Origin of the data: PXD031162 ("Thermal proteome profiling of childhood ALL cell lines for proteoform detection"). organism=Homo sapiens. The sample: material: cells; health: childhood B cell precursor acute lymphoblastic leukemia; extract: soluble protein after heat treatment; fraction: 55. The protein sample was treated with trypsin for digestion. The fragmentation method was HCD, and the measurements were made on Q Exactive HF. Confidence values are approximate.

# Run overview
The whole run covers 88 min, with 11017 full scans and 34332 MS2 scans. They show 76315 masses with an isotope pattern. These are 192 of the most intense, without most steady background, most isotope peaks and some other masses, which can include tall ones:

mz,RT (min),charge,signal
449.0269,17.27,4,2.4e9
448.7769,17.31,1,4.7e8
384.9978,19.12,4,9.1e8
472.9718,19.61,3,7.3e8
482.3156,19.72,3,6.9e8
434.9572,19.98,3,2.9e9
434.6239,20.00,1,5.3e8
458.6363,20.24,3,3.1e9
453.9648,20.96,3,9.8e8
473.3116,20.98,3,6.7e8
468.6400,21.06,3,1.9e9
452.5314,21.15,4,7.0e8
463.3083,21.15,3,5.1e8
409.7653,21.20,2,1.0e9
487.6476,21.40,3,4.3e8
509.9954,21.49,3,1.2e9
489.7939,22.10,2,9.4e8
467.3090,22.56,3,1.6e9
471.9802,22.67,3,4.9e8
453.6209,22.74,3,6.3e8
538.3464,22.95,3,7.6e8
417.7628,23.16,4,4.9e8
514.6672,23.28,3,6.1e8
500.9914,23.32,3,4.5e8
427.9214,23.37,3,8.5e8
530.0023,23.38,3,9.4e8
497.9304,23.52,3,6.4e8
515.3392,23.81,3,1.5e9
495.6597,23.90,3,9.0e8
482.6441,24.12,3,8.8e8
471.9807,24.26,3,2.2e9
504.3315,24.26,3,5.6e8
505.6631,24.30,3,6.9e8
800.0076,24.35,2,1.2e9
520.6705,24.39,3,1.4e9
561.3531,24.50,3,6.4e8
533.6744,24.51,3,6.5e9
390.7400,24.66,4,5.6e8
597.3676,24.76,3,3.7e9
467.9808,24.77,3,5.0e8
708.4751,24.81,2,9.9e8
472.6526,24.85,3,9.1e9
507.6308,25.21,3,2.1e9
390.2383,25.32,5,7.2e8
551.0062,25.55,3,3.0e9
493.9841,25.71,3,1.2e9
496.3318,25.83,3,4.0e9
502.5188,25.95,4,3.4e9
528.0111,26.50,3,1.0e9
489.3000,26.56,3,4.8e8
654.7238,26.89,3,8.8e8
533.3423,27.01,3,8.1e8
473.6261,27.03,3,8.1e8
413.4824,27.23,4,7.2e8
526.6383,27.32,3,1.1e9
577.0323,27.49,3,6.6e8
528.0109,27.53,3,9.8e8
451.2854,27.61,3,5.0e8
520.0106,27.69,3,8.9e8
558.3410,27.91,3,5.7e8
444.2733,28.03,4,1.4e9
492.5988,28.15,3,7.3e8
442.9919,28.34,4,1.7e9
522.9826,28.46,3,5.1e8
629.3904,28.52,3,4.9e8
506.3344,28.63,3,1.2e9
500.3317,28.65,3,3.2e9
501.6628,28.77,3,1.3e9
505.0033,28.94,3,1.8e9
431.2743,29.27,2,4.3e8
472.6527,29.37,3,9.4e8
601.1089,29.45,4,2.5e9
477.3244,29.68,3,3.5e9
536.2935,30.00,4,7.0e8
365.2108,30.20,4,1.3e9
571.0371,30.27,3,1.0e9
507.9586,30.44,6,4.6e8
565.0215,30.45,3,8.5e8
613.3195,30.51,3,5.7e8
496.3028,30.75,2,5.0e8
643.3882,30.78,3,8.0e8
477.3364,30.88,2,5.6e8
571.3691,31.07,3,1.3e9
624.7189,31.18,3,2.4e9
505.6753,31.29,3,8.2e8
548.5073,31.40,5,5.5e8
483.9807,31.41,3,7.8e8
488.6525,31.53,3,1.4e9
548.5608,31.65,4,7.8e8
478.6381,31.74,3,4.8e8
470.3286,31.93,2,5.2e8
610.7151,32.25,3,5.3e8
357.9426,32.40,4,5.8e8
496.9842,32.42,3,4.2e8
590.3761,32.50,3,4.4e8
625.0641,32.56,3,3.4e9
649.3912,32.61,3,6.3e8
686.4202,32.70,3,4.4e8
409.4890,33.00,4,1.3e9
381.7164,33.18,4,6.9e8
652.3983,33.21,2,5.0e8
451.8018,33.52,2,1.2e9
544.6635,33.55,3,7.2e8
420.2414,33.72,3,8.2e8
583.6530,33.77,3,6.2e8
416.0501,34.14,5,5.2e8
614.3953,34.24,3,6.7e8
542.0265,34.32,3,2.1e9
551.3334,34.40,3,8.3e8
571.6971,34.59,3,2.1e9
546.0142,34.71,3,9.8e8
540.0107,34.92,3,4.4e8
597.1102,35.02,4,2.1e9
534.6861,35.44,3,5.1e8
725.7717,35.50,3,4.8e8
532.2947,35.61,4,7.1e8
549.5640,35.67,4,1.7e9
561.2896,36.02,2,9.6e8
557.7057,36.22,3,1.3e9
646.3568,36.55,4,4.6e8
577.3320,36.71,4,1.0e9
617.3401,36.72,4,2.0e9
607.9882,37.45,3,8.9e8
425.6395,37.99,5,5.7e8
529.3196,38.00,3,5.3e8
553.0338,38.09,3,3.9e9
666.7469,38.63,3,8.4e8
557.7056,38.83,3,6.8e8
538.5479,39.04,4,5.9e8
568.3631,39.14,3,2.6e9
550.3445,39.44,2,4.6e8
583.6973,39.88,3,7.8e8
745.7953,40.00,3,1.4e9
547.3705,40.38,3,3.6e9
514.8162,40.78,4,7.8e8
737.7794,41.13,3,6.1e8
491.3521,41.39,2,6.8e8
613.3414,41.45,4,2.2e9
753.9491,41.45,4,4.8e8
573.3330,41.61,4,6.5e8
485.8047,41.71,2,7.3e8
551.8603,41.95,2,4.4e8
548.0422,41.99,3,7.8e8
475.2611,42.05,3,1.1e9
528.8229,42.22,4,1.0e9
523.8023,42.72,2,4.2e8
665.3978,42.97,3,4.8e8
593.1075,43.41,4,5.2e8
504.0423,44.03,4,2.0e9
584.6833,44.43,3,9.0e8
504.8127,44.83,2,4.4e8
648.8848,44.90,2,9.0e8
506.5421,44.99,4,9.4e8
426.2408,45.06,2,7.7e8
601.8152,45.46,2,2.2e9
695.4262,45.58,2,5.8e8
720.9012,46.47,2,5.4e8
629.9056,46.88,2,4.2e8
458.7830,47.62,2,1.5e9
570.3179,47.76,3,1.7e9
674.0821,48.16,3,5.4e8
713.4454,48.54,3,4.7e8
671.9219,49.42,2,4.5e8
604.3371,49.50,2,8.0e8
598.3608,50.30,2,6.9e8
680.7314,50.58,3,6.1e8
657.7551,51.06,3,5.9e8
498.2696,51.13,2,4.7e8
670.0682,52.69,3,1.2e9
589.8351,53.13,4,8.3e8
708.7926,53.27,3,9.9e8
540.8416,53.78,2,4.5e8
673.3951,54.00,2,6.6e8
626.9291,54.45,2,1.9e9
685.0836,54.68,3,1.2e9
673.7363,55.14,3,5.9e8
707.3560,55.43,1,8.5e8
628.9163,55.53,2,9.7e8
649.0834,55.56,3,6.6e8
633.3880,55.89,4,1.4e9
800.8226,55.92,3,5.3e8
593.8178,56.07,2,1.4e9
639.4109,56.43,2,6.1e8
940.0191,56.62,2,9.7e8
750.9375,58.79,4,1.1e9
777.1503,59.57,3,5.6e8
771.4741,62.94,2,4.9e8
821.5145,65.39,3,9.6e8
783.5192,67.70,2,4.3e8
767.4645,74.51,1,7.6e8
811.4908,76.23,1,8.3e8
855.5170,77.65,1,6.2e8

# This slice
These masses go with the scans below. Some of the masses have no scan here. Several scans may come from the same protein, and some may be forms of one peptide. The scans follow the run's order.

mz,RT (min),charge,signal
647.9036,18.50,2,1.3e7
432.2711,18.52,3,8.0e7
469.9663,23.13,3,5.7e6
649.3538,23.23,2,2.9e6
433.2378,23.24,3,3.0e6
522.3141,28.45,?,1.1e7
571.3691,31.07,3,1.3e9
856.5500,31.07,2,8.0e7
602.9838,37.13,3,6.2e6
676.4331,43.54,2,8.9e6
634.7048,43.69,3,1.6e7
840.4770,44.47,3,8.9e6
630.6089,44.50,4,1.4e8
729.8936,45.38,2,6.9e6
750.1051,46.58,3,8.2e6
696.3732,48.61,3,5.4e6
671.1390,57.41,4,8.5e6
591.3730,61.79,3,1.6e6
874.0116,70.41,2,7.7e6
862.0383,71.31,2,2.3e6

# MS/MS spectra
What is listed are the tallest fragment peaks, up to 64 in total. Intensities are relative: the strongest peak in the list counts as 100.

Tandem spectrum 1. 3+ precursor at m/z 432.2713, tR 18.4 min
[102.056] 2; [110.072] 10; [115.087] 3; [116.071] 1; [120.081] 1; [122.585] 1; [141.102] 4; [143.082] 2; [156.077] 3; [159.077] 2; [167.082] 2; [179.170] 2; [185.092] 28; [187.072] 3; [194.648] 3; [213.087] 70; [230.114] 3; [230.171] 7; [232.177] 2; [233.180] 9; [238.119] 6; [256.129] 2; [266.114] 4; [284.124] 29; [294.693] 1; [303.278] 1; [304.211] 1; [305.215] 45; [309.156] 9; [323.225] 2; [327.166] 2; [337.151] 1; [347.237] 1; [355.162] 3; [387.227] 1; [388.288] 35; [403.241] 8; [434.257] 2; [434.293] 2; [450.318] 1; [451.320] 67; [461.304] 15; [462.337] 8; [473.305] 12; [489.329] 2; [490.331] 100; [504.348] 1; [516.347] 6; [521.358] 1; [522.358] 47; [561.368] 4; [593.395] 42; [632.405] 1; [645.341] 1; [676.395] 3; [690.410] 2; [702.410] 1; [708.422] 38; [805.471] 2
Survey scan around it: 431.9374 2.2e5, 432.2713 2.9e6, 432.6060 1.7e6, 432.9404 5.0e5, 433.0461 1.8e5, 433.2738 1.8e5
Interpretation: GK[+304.2071]PDAAK[+304.2071], probability 98%
Protein: High mobility group protein B1 (HMGB1, P09429)
Marked peaks:
m/z 451.320: y1
m/z 522.358: y2
m/z 593.395: y3
m/z 708.422: y4
m/z 805.471: y5
m/z 403.241: y5++
m/z 490.331: b2
m/z 702.410: b4
m/z 387.227: b5++
m/z 434.293: y1-NH3
m/z 504.348: y2-H2O
m/z 690.410: y4-H2O
m/z 473.305: b2-NH3
m/z 462.337: a2
m/z 115.087: int. AA-CO
m/z 143.082: int. AA
m/z 159.077: int. DA-CO
m/z 185.092: int. PD-CO
m/z 187.072: int. DA
m/z 213.087: int. PD
m/z 284.124: int. PDA
m/z 355.162: int. PDAA
m/z 305.215: intact tag

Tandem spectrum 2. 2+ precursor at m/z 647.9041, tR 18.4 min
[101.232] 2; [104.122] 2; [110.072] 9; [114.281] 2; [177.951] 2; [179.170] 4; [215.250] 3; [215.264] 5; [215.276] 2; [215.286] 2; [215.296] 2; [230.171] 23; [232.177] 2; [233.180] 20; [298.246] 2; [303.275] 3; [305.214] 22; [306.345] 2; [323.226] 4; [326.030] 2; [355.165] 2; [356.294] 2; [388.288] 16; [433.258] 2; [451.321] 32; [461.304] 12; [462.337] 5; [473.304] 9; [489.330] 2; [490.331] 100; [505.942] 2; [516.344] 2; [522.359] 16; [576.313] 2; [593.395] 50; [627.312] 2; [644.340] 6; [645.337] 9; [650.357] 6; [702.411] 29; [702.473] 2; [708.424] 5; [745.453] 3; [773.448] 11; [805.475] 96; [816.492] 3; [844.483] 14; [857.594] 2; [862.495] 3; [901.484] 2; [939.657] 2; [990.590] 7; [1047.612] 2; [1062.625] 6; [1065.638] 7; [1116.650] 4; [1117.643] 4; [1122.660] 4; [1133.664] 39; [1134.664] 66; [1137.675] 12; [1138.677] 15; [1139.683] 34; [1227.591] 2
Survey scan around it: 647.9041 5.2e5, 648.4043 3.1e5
Same neutral mass as scan 1, at another charge and at about the same time. Recurring here: scan 1's b2, b4, y1, y2, y3, y4 and y5.
Interpretation: GK[+304.2071]PDAAK[+304.2071], probability 98%
Protein: High mobility group protein B1 (HMGB1, P09429)
Marked peaks:
m/z 451.321: y1
m/z 522.359: y2
m/z 593.395: y3
m/z 708.424: y4
m/z 805.475: y5
m/z 490.331: b2
m/z 702.411: b4
m/z 773.448: b5
m/z 844.483: b6
m/z 473.304: b2-NH3
m/z 462.337: a2
m/z 745.453: a5
m/z 816.492: a6
m/z 305.214: intact tag

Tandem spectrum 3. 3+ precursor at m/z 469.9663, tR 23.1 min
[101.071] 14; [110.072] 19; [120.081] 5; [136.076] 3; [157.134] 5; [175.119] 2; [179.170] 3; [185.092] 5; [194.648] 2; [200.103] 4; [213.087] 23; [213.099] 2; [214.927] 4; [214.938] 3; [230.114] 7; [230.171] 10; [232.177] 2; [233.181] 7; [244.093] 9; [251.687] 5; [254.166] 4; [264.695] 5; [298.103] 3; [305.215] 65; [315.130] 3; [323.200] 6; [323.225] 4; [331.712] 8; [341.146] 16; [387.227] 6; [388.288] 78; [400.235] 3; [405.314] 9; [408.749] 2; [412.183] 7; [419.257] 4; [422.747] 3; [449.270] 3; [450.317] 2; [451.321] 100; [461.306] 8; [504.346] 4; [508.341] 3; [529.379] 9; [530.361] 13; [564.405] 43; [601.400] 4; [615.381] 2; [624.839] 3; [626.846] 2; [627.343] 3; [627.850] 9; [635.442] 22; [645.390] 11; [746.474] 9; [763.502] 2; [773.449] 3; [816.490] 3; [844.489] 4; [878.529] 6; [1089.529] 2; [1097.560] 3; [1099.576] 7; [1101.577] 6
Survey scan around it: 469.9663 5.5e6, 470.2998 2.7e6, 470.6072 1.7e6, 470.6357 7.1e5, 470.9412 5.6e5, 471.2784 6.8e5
Interpretation: K[+304.2071]PDQAIK[+304.2071], probability 70%; something unlisted, probability 30%
Protein: Acylamino-acid-releasing enzyme (APEH, P13798), if the peptide is right
Marked peaks:
m/z 451.321: y1
m/z 564.405: y2
m/z 635.442: y3
m/z 763.502: y4
m/z 878.529: y5
m/z 530.361: b2
m/z 645.390: b3
m/z 323.200: b3++
m/z 773.449: b4
m/z 387.227: b4++
m/z 844.489: b5
m/z 422.747: b5++
m/z 746.474: y4-NH3
m/z 405.314: a1
m/z 816.490: a5
m/z 315.130: int. DQA
m/z 341.146: int. PDQ
m/z 412.183: int. PDQA
m/z 101.071: immonium Q
m/z 305.215: intact tag

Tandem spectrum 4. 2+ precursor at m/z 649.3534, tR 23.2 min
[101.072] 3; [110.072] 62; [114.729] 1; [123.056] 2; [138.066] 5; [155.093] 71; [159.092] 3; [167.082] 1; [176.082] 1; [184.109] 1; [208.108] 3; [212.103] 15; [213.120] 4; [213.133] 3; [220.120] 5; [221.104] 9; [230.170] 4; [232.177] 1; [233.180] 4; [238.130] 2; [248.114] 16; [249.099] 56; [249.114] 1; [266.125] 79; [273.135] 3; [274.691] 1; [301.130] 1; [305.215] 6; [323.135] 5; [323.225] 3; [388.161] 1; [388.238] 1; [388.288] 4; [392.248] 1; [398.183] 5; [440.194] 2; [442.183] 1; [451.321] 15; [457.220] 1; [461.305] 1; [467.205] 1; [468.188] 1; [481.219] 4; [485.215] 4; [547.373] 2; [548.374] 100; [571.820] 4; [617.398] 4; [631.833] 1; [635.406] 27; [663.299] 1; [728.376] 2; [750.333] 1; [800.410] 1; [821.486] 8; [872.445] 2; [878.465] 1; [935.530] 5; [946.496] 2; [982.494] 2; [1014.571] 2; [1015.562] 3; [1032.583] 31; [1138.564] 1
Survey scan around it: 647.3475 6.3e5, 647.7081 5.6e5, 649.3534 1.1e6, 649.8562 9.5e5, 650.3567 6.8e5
Interpretation: HQPNWSPK[+304.2071], probability 99%
Protein: Adenosine deaminase (ADA, P00813)
Marked peaks:
m/z 451.321: y1
m/z 548.374: y2
m/z 635.406: y3
m/z 821.486: y4
m/z 935.530: y5
m/z 1032.583: y6
m/z 266.125: b2
m/z 663.299: b5
m/z 750.333: b6
m/z 617.398: y3-H2O
m/z 1014.571: y6-H2O
m/z 1015.562: y6-NH3
m/z 571.820: y7-H2O++
m/z 248.114: b2-H2O
m/z 249.099: b2-NH3
m/z 238.130: a2
m/z 184.109: int. PN-CO
m/z 212.103: int. PN
m/z 273.135: int. NW-CO
m/z 301.130: int. NW
m/z 388.161: int. NWS
m/z 398.183: int. PNW
m/z 485.215: int. PNWS
m/z 101.072: immonium Q
m/z 110.072: immonium H
m/z 159.092: immonium W
m/z 305.215: intact tag

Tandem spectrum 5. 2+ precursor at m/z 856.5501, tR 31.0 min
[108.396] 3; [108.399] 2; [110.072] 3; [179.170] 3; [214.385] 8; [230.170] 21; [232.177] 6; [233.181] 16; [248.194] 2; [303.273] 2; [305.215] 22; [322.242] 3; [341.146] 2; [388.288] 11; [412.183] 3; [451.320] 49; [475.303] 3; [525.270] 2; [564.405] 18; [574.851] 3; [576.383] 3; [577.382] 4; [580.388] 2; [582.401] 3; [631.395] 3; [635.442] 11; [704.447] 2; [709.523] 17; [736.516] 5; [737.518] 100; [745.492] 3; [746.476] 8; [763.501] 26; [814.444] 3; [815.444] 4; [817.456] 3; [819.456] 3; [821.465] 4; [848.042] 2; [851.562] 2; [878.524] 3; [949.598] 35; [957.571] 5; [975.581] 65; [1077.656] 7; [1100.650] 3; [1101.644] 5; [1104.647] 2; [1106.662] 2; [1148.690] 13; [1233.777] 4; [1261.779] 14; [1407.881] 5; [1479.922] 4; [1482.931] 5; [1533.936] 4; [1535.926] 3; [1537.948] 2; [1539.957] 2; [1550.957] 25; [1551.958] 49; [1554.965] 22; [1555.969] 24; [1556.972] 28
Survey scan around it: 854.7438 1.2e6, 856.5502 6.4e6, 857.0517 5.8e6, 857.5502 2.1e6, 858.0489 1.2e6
Interpretation: [+304.2071]-K[+304.2071]PDQAIK[+304.2071], probability 99%
Protein: Acylamino-acid-releasing enzyme (APEH, P13798)
Marked peaks:
m/z 451.320: y1
m/z 564.405: y2
m/z 635.442: y3
m/z 763.501: y4
m/z 878.524: y5
m/z 975.581: y6
m/z 737.518: b1
m/z 949.598: b3
m/z 1077.656: b4
m/z 1148.690: b5
m/z 574.851: b5++
m/z 1261.779: b6
m/z 631.395: b6++
m/z 745.492: y4-H2O
m/z 746.476: y4-NH3
m/z 957.571: y6-H2O
m/z 709.523: a1
m/z 1233.777: a6
m/z 848.042: p-NH3++
m/z 341.146: int. PDQ
m/z 412.183: int. PDQA
m/z 525.270: int. PDQAI
m/z 305.215: intact tag

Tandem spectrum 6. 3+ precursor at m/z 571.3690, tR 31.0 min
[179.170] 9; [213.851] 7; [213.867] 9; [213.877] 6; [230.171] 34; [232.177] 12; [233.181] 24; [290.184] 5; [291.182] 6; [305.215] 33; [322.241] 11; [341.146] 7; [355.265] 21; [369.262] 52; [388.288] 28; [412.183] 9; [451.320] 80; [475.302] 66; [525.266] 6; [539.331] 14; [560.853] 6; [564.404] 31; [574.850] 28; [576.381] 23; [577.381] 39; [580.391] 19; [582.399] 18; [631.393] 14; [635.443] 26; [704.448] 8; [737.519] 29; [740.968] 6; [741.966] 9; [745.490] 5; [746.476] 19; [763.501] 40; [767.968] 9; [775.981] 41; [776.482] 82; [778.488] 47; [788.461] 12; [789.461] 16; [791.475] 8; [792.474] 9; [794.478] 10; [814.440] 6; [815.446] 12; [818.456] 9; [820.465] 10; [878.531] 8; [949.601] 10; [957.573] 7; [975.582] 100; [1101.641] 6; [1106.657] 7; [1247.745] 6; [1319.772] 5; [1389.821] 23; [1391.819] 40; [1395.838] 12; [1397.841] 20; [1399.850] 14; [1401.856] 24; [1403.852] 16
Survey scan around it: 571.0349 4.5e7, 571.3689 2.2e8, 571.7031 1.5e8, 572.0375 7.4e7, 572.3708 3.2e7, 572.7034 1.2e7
Same neutral mass as scan 5, at another charge and at about the same time. The peaks in common include scan 5's b5++, b6++, y1, y2, y3, y4, y5 and y6.
Interpretation: [+304.2071]-K[+304.2071]PDQAIK[+304.2071], probability 99%
Protein: Acylamino-acid-releasing enzyme (APEH, P13798)
Marked peaks:
m/z 451.320: y1
m/z 564.404: y2
m/z 635.443: y3
m/z 763.501: y4
m/z 878.531: y5
m/z 975.582: y6
m/z 737.519: b1
m/z 369.262: b1++
m/z 949.601: b3
m/z 475.302: b3++
m/z 539.331: b4++
m/z 574.850: b5++
m/z 631.393: b6++
m/z 745.490: y4-H2O
m/z 746.476: y4-NH3
m/z 957.573: y6-H2O
m/z 341.146: int. PDQ
m/z 412.183: int. PDQA
m/z 525.266: int. PDQAI
m/z 305.215: intact tag

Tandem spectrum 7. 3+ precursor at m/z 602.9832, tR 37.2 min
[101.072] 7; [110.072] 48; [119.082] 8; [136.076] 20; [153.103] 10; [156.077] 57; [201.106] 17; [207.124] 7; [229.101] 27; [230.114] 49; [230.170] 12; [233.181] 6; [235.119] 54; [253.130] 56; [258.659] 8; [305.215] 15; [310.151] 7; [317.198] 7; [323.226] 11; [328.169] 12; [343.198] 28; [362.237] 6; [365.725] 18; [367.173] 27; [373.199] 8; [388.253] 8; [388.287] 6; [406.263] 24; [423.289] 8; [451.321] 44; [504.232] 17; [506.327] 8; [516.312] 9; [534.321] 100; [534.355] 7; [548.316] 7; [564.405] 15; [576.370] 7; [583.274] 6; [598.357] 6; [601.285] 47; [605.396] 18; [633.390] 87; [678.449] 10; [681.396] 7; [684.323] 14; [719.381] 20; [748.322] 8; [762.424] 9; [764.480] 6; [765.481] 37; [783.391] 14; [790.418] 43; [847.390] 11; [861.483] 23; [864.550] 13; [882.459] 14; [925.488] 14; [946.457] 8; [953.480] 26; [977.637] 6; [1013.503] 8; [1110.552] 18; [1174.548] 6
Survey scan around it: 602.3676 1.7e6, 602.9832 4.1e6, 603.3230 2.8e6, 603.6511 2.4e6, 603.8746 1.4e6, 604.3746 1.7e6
Interpretation: [+304.2071]-TQVPMVVM[+15.9949]PHGGPH, probability 99%
Protein: Acylamino-acid-releasing enzyme (APEH, P13798)
Marked peaks:
m/z 156.077: y1
m/z 253.130: y2
m/z 310.151: y3
m/z 367.173: y4
m/z 504.232: y5
m/z 601.285: y6
m/z 748.322: y7
m/z 847.390: y8
m/z 946.457: y9
m/z 1174.548: y11
m/z 406.263: b1
m/z 534.321: b2
m/z 633.390: b3
m/z 861.483: b5
m/z 235.119: y2-H2O
m/z 684.323: y7-CH4SO
m/z 783.391: y8-CH4SO
m/z 882.459: y9-CH4SO
m/z 1013.503: y10-CH4SO
m/z 1110.552: y11-CH4SO
m/z 516.312: b2-H2O
m/z 506.327: a2
m/z 605.396: a3
m/z 201.106: int. PM-CO
m/z 229.101: int. PM
m/z 328.169: int. VPM
m/z 101.072: immonium Q
m/z 110.072: immonium H
m/z 305.215: intact tag

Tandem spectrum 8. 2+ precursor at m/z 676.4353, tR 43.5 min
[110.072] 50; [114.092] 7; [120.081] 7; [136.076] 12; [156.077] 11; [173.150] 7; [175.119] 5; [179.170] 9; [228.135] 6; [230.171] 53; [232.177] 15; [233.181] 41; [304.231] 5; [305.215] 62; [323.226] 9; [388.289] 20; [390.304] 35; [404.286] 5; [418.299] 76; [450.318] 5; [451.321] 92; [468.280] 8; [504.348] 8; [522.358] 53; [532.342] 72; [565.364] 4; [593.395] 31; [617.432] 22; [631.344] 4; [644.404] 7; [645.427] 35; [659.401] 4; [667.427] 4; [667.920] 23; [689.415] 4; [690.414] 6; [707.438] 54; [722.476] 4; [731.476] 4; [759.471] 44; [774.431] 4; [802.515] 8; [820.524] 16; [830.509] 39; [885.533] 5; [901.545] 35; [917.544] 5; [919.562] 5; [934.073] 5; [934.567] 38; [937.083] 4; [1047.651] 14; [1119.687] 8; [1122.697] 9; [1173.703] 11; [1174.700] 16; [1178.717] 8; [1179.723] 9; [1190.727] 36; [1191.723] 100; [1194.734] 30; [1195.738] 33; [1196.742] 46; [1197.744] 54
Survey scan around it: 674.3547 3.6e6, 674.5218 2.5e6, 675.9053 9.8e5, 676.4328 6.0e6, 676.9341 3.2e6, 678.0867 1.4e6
Interpretation: [+304.2071]-LNINAAK[+304.2071], probability 99%
Protein: Adenosine deaminase (ADA, P00813)
Marked peaks:
m/z 451.321: y1
m/z 522.358: y2
m/z 593.395: y3
m/z 707.438: y4
m/z 820.524: y5
m/z 934.567: y6
m/z 418.299: b1
m/z 532.342: b2
m/z 645.427: b3
m/z 759.471: b4
m/z 830.509: b5
m/z 901.545: b6
m/z 690.414: y4-NH3
m/z 917.544: y6-NH3
m/z 390.304: a1
m/z 504.348: a2
m/z 617.432: a3
m/z 731.476: a4
m/z 802.515: a5
m/z 667.427: p-H2O++
m/z 667.920: p-NH3++
m/z 228.135: int. NI
m/z 305.215: intact tag

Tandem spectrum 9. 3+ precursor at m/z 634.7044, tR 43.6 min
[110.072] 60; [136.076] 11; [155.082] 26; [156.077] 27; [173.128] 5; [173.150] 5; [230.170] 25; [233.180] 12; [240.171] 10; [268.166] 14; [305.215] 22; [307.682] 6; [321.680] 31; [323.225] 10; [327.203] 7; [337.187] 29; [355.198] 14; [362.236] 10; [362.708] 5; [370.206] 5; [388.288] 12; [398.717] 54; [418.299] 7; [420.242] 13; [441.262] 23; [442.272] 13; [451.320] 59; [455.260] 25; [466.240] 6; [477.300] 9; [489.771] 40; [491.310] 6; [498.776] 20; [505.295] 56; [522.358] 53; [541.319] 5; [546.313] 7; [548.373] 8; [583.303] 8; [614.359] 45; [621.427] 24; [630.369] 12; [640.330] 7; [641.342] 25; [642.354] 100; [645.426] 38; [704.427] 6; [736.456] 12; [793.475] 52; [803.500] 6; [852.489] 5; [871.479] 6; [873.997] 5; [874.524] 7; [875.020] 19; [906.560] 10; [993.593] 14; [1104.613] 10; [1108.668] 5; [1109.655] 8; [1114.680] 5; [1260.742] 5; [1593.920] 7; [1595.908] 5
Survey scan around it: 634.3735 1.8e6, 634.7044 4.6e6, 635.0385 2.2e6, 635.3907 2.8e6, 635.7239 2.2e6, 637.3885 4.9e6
Interpretation: [+304.2071]-GE[+14.0157]HPGLSIGDVAK[+304.2071], probability 90%
Protein: High mobility group protein B1 (HMGB1, P09429) (or a close relative)
Marked peaks:
m/z 451.320: y1
m/z 522.358: y2
m/z 621.427: y3
m/z 736.456: y4
m/z 793.475: y5
m/z 906.560: y6
m/z 993.593: y7
m/z 1260.742: y10
m/z 362.236: b1
m/z 505.295: b2
m/z 642.354: b3
m/z 321.680: b3++
m/z 370.206: b4++
m/z 398.717: b5++
m/z 455.260: b6++
m/z 498.776: b7++
m/z 641.342: b10++
m/z 489.771: b7-H2O++
m/z 546.313: b8-H2O++
m/z 477.300: a2
m/z 614.359: a3
m/z 155.082: int. PG
m/z 268.166: int. PGL
m/z 355.198: int. PGLS
m/z 110.072: immonium H
m/z 305.215: intact tag

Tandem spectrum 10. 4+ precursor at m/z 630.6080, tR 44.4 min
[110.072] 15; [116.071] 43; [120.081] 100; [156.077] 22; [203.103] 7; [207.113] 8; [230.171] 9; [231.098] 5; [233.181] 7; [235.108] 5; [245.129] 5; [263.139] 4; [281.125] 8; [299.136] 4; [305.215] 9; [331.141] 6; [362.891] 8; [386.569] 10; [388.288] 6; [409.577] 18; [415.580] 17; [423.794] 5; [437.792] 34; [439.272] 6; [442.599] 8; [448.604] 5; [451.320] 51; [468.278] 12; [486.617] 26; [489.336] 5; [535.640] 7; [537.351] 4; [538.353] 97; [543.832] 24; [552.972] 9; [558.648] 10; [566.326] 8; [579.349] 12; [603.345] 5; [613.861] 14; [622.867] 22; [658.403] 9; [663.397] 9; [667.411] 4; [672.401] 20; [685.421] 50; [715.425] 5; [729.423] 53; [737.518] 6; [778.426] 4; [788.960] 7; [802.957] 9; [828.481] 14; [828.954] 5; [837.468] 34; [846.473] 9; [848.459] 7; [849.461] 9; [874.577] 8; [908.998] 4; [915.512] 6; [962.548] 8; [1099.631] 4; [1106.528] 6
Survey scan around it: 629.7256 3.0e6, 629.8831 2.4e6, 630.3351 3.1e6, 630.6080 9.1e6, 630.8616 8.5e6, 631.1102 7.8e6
Interpretation: [+304.2071]-K[+304.2071]HPDASVNFSE[+14.0157]FSK[+304.2071], probability 90%
Protein: High mobility group protein B1 (HMGB1, P09429)
Marked peaks:
m/z 451.320: y1
m/z 538.353: y2
m/z 685.421: y3
m/z 828.481: y4
m/z 915.512: y5
m/z 737.518: b1
m/z 874.577: b2
m/z 437.792: b2++
m/z 543.832: b4++
m/z 362.891: b4+++
m/z 579.349: b5++
m/z 386.569: b5+++
m/z 622.867: b6++
m/z 415.580: b6+++
m/z 672.401: b7++
m/z 448.604: b7+++
m/z 729.423: b8++
m/z 486.617: b8+++
m/z 802.957: b9++
m/z 535.640: b9+++
m/z 846.473: b10++
m/z 667.411: y3-H2O
m/z 613.861: b6-H2O++
m/z 663.397: b7-H2O++
m/z 837.468: b10-H2O++
m/z 908.998: b11-H2O++
m/z 203.103: int. SE[+14.0157]-CO
m/z 207.113: int. FS-CO
m/z 231.098: int. SE[+14.0157]
m/z 235.108: int. FS
m/z 110.072: immonium H
m/z 120.081: immonium F
m/z 305.215: intact tag

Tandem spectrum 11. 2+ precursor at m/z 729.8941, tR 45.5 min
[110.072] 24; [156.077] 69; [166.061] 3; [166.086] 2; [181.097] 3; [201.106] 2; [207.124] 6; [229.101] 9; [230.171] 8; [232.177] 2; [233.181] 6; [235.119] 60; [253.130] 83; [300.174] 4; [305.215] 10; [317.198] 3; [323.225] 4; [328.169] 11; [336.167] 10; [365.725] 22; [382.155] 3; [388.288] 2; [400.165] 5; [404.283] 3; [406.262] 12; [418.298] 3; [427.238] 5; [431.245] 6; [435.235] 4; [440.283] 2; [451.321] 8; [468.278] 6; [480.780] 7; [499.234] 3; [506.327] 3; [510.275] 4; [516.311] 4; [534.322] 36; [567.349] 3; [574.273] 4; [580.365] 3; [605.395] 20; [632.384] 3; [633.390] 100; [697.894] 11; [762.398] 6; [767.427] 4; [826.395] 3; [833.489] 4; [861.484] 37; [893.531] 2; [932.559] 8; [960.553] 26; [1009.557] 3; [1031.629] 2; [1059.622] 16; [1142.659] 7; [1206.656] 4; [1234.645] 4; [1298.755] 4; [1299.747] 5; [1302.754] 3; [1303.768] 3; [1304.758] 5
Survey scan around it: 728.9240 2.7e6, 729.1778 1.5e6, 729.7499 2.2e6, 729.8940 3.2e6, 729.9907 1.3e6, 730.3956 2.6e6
Compared with scan 7, this peptide measures about 348.15 Da lighter. Recurring here: scan 7's b1, b2, b3, b5, y1 and y2. Shifted by that mass: scan 7's y7 to 400.165 (y3 here), y8 to 499.234 (y4 here), y11 to 826.395 (y7 here).
Interpretation: [+304.2071]-TQVPMVVM[+15.9949]PH, probability 99%
Protein: Acylamino-acid-releasing enzyme (APEH, P13798)
Marked peaks:
m/z 156.077: y1
m/z 253.130: y2
m/z 400.165: y3
m/z 499.234: y4
m/z 826.395: y7
m/z 406.262: b1
m/z 534.322: b2
m/z 633.390: b3
m/z 861.484: b5
m/z 960.553: b6
m/z 1059.622: b7
m/z 1206.656: b8
m/z 235.119: y2-H2O
m/z 336.167: y3-CH4SO
m/z 382.155: y3-H2O
m/z 435.235: y4-CH4SO
m/z 762.398: y7-CH4SO
m/z 516.311: b2-H2O
m/z 1142.659: b8-CH4SO
m/z 506.327: a2
m/z 605.395: a3
m/z 833.489: a5
m/z 932.559: a6
m/z 1031.629: a7
m/z 697.894: p-CH4SO++
m/z 201.106: int. PM-CO
m/z 229.101: int. PM
m/z 328.169: int. VPM
m/z 427.238: int. VPMV
m/z 574.273: int. PMVVM[+15.9949]
m/z 110.072: immonium H
m/z 305.215: intact tag

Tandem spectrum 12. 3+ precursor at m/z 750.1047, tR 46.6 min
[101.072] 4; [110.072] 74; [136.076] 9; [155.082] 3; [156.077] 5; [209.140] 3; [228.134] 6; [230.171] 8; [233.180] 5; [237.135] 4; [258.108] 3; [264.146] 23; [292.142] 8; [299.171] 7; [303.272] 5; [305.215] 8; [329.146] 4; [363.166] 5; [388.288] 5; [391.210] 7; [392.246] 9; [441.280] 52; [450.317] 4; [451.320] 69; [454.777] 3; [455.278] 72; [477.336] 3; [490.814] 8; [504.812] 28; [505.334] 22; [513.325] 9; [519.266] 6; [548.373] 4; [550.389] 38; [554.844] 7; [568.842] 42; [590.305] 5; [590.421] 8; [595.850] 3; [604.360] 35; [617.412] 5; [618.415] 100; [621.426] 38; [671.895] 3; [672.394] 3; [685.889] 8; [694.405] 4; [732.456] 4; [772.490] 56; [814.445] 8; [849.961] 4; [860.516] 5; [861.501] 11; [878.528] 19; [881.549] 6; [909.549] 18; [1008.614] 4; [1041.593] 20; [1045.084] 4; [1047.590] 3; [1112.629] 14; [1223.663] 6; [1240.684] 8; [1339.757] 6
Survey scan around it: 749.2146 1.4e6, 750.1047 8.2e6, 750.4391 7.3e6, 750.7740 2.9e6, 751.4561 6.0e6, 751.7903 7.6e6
Interpretation: [+304.2071]-SLLPGHVQAYQEAVK[+304.2071], probability 99%
Protein: Adenosine deaminase (ADA, P00813)
Marked peaks:
m/z 451.320: y1
m/z 550.389: y2
m/z 621.426: y3
m/z 878.528: y5
m/z 1041.593: y6
m/z 1112.629: y7
m/z 1240.684: y8
m/z 1339.757: y9
m/z 392.246: b1
m/z 505.334: b2
m/z 618.415: b3
m/z 772.490: b5
m/z 909.549: b6
m/z 455.278: b6++
m/z 1008.614: b7
m/z 504.812: b7++
m/z 568.842: b8++
m/z 604.360: b9++
m/z 685.889: b10++
m/z 814.445: b12++
m/z 849.961: b13++
m/z 732.456: y4-H2O
m/z 860.516: y5-H2O
m/z 861.501: y5-NH3
m/z 1223.663: y8-NH3
m/z 595.850: b9-NH3++
m/z 477.336: a2
m/z 590.421: a3
m/z 881.549: a6
m/z 155.082: int. PG
m/z 209.140: int. HV-CO
m/z 228.134: int. VQ
m/z 237.135: int. HV
m/z 258.108: int. QE
m/z 292.142: int. PGH
m/z 299.171: int. VQA
m/z 329.146: int. QEA
m/z 363.166: int. QAY
m/z 391.210: int. PGHV
m/z 519.266: int. PGHVQ
m/z 590.305: int. PGHVQA
m/z 101.072: immonium Q
m/z 110.072: immonium H
m/z 136.076: immonium Y
m/z 305.215: intact tag

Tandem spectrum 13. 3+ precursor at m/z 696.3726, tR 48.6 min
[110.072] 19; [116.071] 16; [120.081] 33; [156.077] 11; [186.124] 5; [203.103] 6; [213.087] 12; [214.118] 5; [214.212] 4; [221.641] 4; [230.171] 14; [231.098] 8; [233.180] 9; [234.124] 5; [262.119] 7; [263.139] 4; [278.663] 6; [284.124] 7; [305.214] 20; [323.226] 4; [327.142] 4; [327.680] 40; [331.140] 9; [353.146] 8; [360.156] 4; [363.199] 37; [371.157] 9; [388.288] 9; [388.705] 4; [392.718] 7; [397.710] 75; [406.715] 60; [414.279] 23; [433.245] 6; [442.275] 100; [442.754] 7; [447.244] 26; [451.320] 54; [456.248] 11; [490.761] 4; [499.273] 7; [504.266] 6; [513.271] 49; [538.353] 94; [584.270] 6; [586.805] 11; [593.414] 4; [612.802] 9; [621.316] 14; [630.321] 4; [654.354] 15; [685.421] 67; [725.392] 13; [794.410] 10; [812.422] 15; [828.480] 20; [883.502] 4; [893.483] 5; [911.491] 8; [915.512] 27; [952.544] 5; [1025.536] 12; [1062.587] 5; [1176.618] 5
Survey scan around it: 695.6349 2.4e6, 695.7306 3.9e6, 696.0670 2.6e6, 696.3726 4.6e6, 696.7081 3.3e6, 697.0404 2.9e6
Relative to scan 10, the neutral mass is about 432.31 Da lighter. The peaks in common include scan 10's y1, y2, y3, y4 and y5. Shifted by that mass, divided by the ion's charge: scan 10's b2 to 442.275 (b1 here), b2++ to 221.641 (b1++ here), b4++ to 327.680 (b3++ here), b5++ to 363.199 (b4++ here), b6++ to 406.715 (b5++ here).
Interpretation: [+304.2071]-HPDASVNFSE[+14.0157]FSK[+304.2071], probability 90%
Protein: High mobility group protein B1 (HMGB1, P09429)
Marked peaks:
m/z 451.320: y1
m/z 538.353: y2
m/z 685.421: y3
m/z 828.480: y4
m/z 915.512: y5
m/z 1062.587: y6
m/z 1176.618: y7
m/z 442.275: b1
m/z 221.641: b1++
m/z 654.354: b3
m/z 327.680: b3++
m/z 725.392: b4
m/z 363.199: b4++
m/z 812.422: b5
m/z 406.715: b5++
m/z 911.491: b6
m/z 456.248: b6++
m/z 1025.536: b7
m/z 513.271: b7++
m/z 586.805: b8++
m/z 630.321: b9++
m/z 794.410: b5-H2O
m/z 397.710: b5-H2O++
m/z 893.483: b6-H2O
m/z 447.244: b6-H2O++
m/z 504.266: b7-H2O++
m/z 621.316: b9-H2O++
m/z 414.279: a1
m/z 883.502: a6
m/z 186.124: int. VN-CO
m/z 203.103: int. SE[+14.0157]-CO
m/z 213.087: int. PD
m/z 214.118: int. VN
m/z 231.098: int. SE[+14.0157]
m/z 234.124: int. NF-CO
m/z 262.119: int. NF
m/z 284.124: int. PDA
m/z 371.157: int. PDAS
m/z 584.270: int. PDASVN
m/z 110.072: immonium H
m/z 120.081: immonium F
m/z 305.214: intact tag

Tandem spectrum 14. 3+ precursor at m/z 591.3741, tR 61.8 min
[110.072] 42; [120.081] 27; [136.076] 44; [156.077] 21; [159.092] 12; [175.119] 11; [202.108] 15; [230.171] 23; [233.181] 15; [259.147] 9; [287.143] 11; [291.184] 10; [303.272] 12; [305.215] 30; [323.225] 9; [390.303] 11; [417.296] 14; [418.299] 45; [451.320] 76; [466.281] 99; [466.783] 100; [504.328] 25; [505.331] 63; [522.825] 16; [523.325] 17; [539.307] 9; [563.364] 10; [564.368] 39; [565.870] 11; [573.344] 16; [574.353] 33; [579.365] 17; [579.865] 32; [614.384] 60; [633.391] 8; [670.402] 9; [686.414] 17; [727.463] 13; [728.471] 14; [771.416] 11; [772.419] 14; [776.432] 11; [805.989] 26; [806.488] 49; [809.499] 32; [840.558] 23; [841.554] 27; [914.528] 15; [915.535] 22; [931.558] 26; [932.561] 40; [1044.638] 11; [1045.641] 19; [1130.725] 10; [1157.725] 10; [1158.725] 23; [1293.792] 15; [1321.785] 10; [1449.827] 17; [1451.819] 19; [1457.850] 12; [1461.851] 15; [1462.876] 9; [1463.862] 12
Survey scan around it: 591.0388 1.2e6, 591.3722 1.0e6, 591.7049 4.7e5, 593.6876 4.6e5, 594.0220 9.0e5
Interpretation: [+304.2071]-RELLDLLYK[+304.2071] picked at isotope +1, probability 95%
Protein: Adenosine deaminase (ADA, P00813)
Marked peaks:
m/z 451.320: y1
m/z 614.384: y2
m/z 727.463: y3
m/z 840.558: y4
m/z 931.558: b5
m/z 466.281: b5++
m/z 1044.638: b6
m/z 522.825: b6++
m/z 1157.725: b7
m/z 579.365: b7++
m/z 686.414: b3-NH3
m/z 914.528: b5-NH3
m/z 136.076: immonium Y
m/z 305.215: intact tag
m/z 466.783: b5++ 13C
m/z 523.325: b6++ 13C
m/z 579.865: b7++ 13C
m/z 728.471: y3 13C
m/z 841.554: y4 13C
m/z 915.535: b5-NH3 13C
m/z 932.561: b5 13C
m/z 1045.641: b6 13C
m/z 1158.725: b7 13C

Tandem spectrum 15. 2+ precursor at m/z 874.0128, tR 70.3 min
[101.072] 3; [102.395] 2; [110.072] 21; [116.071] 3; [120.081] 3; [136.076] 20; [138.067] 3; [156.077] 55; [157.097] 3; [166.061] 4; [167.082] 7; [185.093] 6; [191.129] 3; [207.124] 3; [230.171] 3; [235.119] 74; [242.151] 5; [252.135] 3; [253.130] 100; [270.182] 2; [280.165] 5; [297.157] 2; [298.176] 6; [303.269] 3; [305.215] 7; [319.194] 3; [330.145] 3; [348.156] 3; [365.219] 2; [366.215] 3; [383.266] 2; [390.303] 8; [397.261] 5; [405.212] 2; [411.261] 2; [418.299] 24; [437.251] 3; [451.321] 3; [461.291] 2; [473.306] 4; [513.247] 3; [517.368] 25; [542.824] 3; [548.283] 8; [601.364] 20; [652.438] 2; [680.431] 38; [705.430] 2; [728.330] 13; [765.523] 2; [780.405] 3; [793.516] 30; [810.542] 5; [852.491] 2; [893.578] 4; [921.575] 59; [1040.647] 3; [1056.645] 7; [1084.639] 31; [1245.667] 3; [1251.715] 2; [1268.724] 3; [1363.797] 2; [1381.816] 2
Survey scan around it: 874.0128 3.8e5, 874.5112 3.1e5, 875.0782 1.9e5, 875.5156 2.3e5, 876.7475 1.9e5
Interpretation: [+304.2071]-IVYLQYPSLIPH, probability 99%
Protein: Acylamino-acid-releasing enzyme (APEH, P13798)
Marked peaks:
m/z 156.077: y1
m/z 253.130: y2
m/z 366.215: y3
m/z 418.299: b1
m/z 517.368: b2
m/z 680.431: b3
m/z 793.516: b4
m/z 921.575: b5
m/z 1084.639: b6
m/z 1268.724: b8
m/z 1381.816: b9
m/z 138.067: y1-H2O
m/z 235.119: y2-H2O
m/z 461.291: y4-H2O
m/z 1363.797: b9-H2O
m/z 390.303: a1
m/z 652.438: a3
m/z 765.523: a4
m/z 893.578: a5
m/z 1056.645: a6
m/z 157.097: int. PS-CO
m/z 167.082: int. PS-H2O
m/z 185.093: int. PS
m/z 242.151: int. LQ
m/z 280.165: int. PSL-H2O
m/z 298.176: int. PSL
m/z 330.145: int. YPS-H2O
m/z 348.156: int. YPS
m/z 405.212: int. YLQ
m/z 411.261: int. PSLI
m/z 101.072: immonium Q
m/z 110.072: immonium H
m/z 136.076: immonium Y
m/z 305.215: intact tag

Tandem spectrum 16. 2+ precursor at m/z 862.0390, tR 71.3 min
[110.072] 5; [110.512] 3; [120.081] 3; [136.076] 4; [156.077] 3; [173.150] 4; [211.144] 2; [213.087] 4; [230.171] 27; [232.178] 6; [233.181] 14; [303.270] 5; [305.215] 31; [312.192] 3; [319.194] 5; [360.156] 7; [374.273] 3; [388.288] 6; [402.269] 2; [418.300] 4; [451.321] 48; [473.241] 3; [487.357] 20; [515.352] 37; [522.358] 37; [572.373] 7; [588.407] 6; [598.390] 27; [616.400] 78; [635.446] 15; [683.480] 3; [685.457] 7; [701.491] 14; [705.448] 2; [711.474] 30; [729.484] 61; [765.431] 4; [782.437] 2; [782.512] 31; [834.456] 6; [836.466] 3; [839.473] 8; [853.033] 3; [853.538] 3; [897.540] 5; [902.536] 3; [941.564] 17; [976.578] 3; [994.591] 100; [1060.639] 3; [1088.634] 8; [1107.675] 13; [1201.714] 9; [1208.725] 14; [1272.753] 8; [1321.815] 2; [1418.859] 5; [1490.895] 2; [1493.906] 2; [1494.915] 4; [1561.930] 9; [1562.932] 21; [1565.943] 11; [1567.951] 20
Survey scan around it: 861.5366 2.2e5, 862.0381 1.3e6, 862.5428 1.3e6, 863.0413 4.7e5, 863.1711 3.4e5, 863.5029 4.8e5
Interpretation: [+304.2071]-PLTLPDFLAK[+304.2071], probability 99%
Protein: Adenosine deaminase (ADA, P00813)
Marked peaks:
m/z 451.321: y1
m/z 522.358: y2
m/z 635.446: y3
m/z 782.512: y4
m/z 897.540: y5
m/z 994.591: y6
m/z 1107.675: y7
m/z 1208.725: y8
m/z 1321.815: y9
m/z 402.269: b1
m/z 515.352: b2
m/z 616.400: b3
m/z 729.484: b4
m/z 941.564: b6
m/z 1088.634: b7
m/z 1201.714: b8
m/z 1272.753: b9
m/z 976.578: y6-H2O
m/z 598.390: b3-H2O
m/z 711.474: b4-H2O
m/z 374.273: a1
m/z 487.357: a2
m/z 588.407: a3
m/z 701.491: a4
m/z 1060.639: a7
m/z 853.033: p-H2O++
m/z 211.144: int. LP
m/z 213.087: int. PD
m/z 312.192: int. TLP
m/z 360.156: int. PDF
m/z 473.241: int. LPDF
m/z 120.081: immonium F
m/z 305.215: intact tag
m/z 853.538: p-H2O++ 13C

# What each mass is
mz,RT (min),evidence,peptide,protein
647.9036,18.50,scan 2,GK[+304.2071]PDAAK[+304.2071],HMGB1
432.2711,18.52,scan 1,GK[+304.2071]PDAAK[+304.2071],HMGB1
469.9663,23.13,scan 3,K[+304.2071]PDQAIK[+304.2071] (uncertain),"APEH, if the peptide is right"
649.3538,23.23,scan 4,HQPNWSPK[+304.2071],ADA
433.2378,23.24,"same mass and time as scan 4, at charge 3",HQPNWSPK[+304.2071],ADA
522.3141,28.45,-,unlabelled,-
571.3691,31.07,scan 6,[+304.2071]-K[+304.2071]PDQAIK[+304.2071],APEH
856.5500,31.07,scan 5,[+304.2071]-K[+304.2071]PDQAIK[+304.2071],APEH
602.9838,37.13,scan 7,[+304.2071]-TQVPMVVM[+15.9949]PHGGPH,APEH
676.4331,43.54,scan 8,[+304.2071]-LNINAAK[+304.2071],ADA
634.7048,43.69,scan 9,[+304.2071]-GE[+14.0157]HPGLSIGDVAK[+304.2071],HMGB1 (or a close relative)
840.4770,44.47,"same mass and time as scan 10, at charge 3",[+304.2071]-K[+304.2071]HPDASVNFSE[+14.0157]FSK[+304.2071],HMGB1
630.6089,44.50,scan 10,[+304.2071]-K[+304.2071]HPDASVNFSE[+14.0157]FSK[+304.2071],HMGB1
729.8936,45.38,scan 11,[+304.2071]-TQVPMVVM[+15.9949]PH,APEH
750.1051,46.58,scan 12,[+304.2071]-SLLPGHVQAYQEAVK[+304.2071],ADA
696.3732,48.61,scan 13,[+304.2071]-HPDASVNFSE[+14.0157]FSK[+304.2071],HMGB1
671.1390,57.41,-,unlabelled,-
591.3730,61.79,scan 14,[+304.2071]-RELLDLLYK[+304.2071] picked at isotope +1,ADA
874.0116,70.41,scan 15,[+304.2071]-IVYLQYPSLIPH,APEH
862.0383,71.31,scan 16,[+304.2071]-PLTLPDFLAK[+304.2071],ADA

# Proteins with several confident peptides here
- Scans 1, 2, 9, 10 and 13: 4 peptides of High mobility group protein B1 (HMGB1, P09429). These scans cover residues 30-43, 115-127 and 166-172 of its 215 residues. 1 of the peptides could also come from a close relative.
- Scans 4, 8, 12, 14 and 16: 5 peptides of Adenosine deaminase (ADA, P00813). These scans cover residues 55-64, 157-164, 192-206, 325-331 and 341-349 of its 363 residues.
- Scans 5, 6, 7, 11 and 15: 4 peptides of Acylamino-acid-releasing enzyme (APEH, P13798). These scans cover residues 196-202, 314-325 and 498-511 of its 732 residues. Scan 3 may belong here too.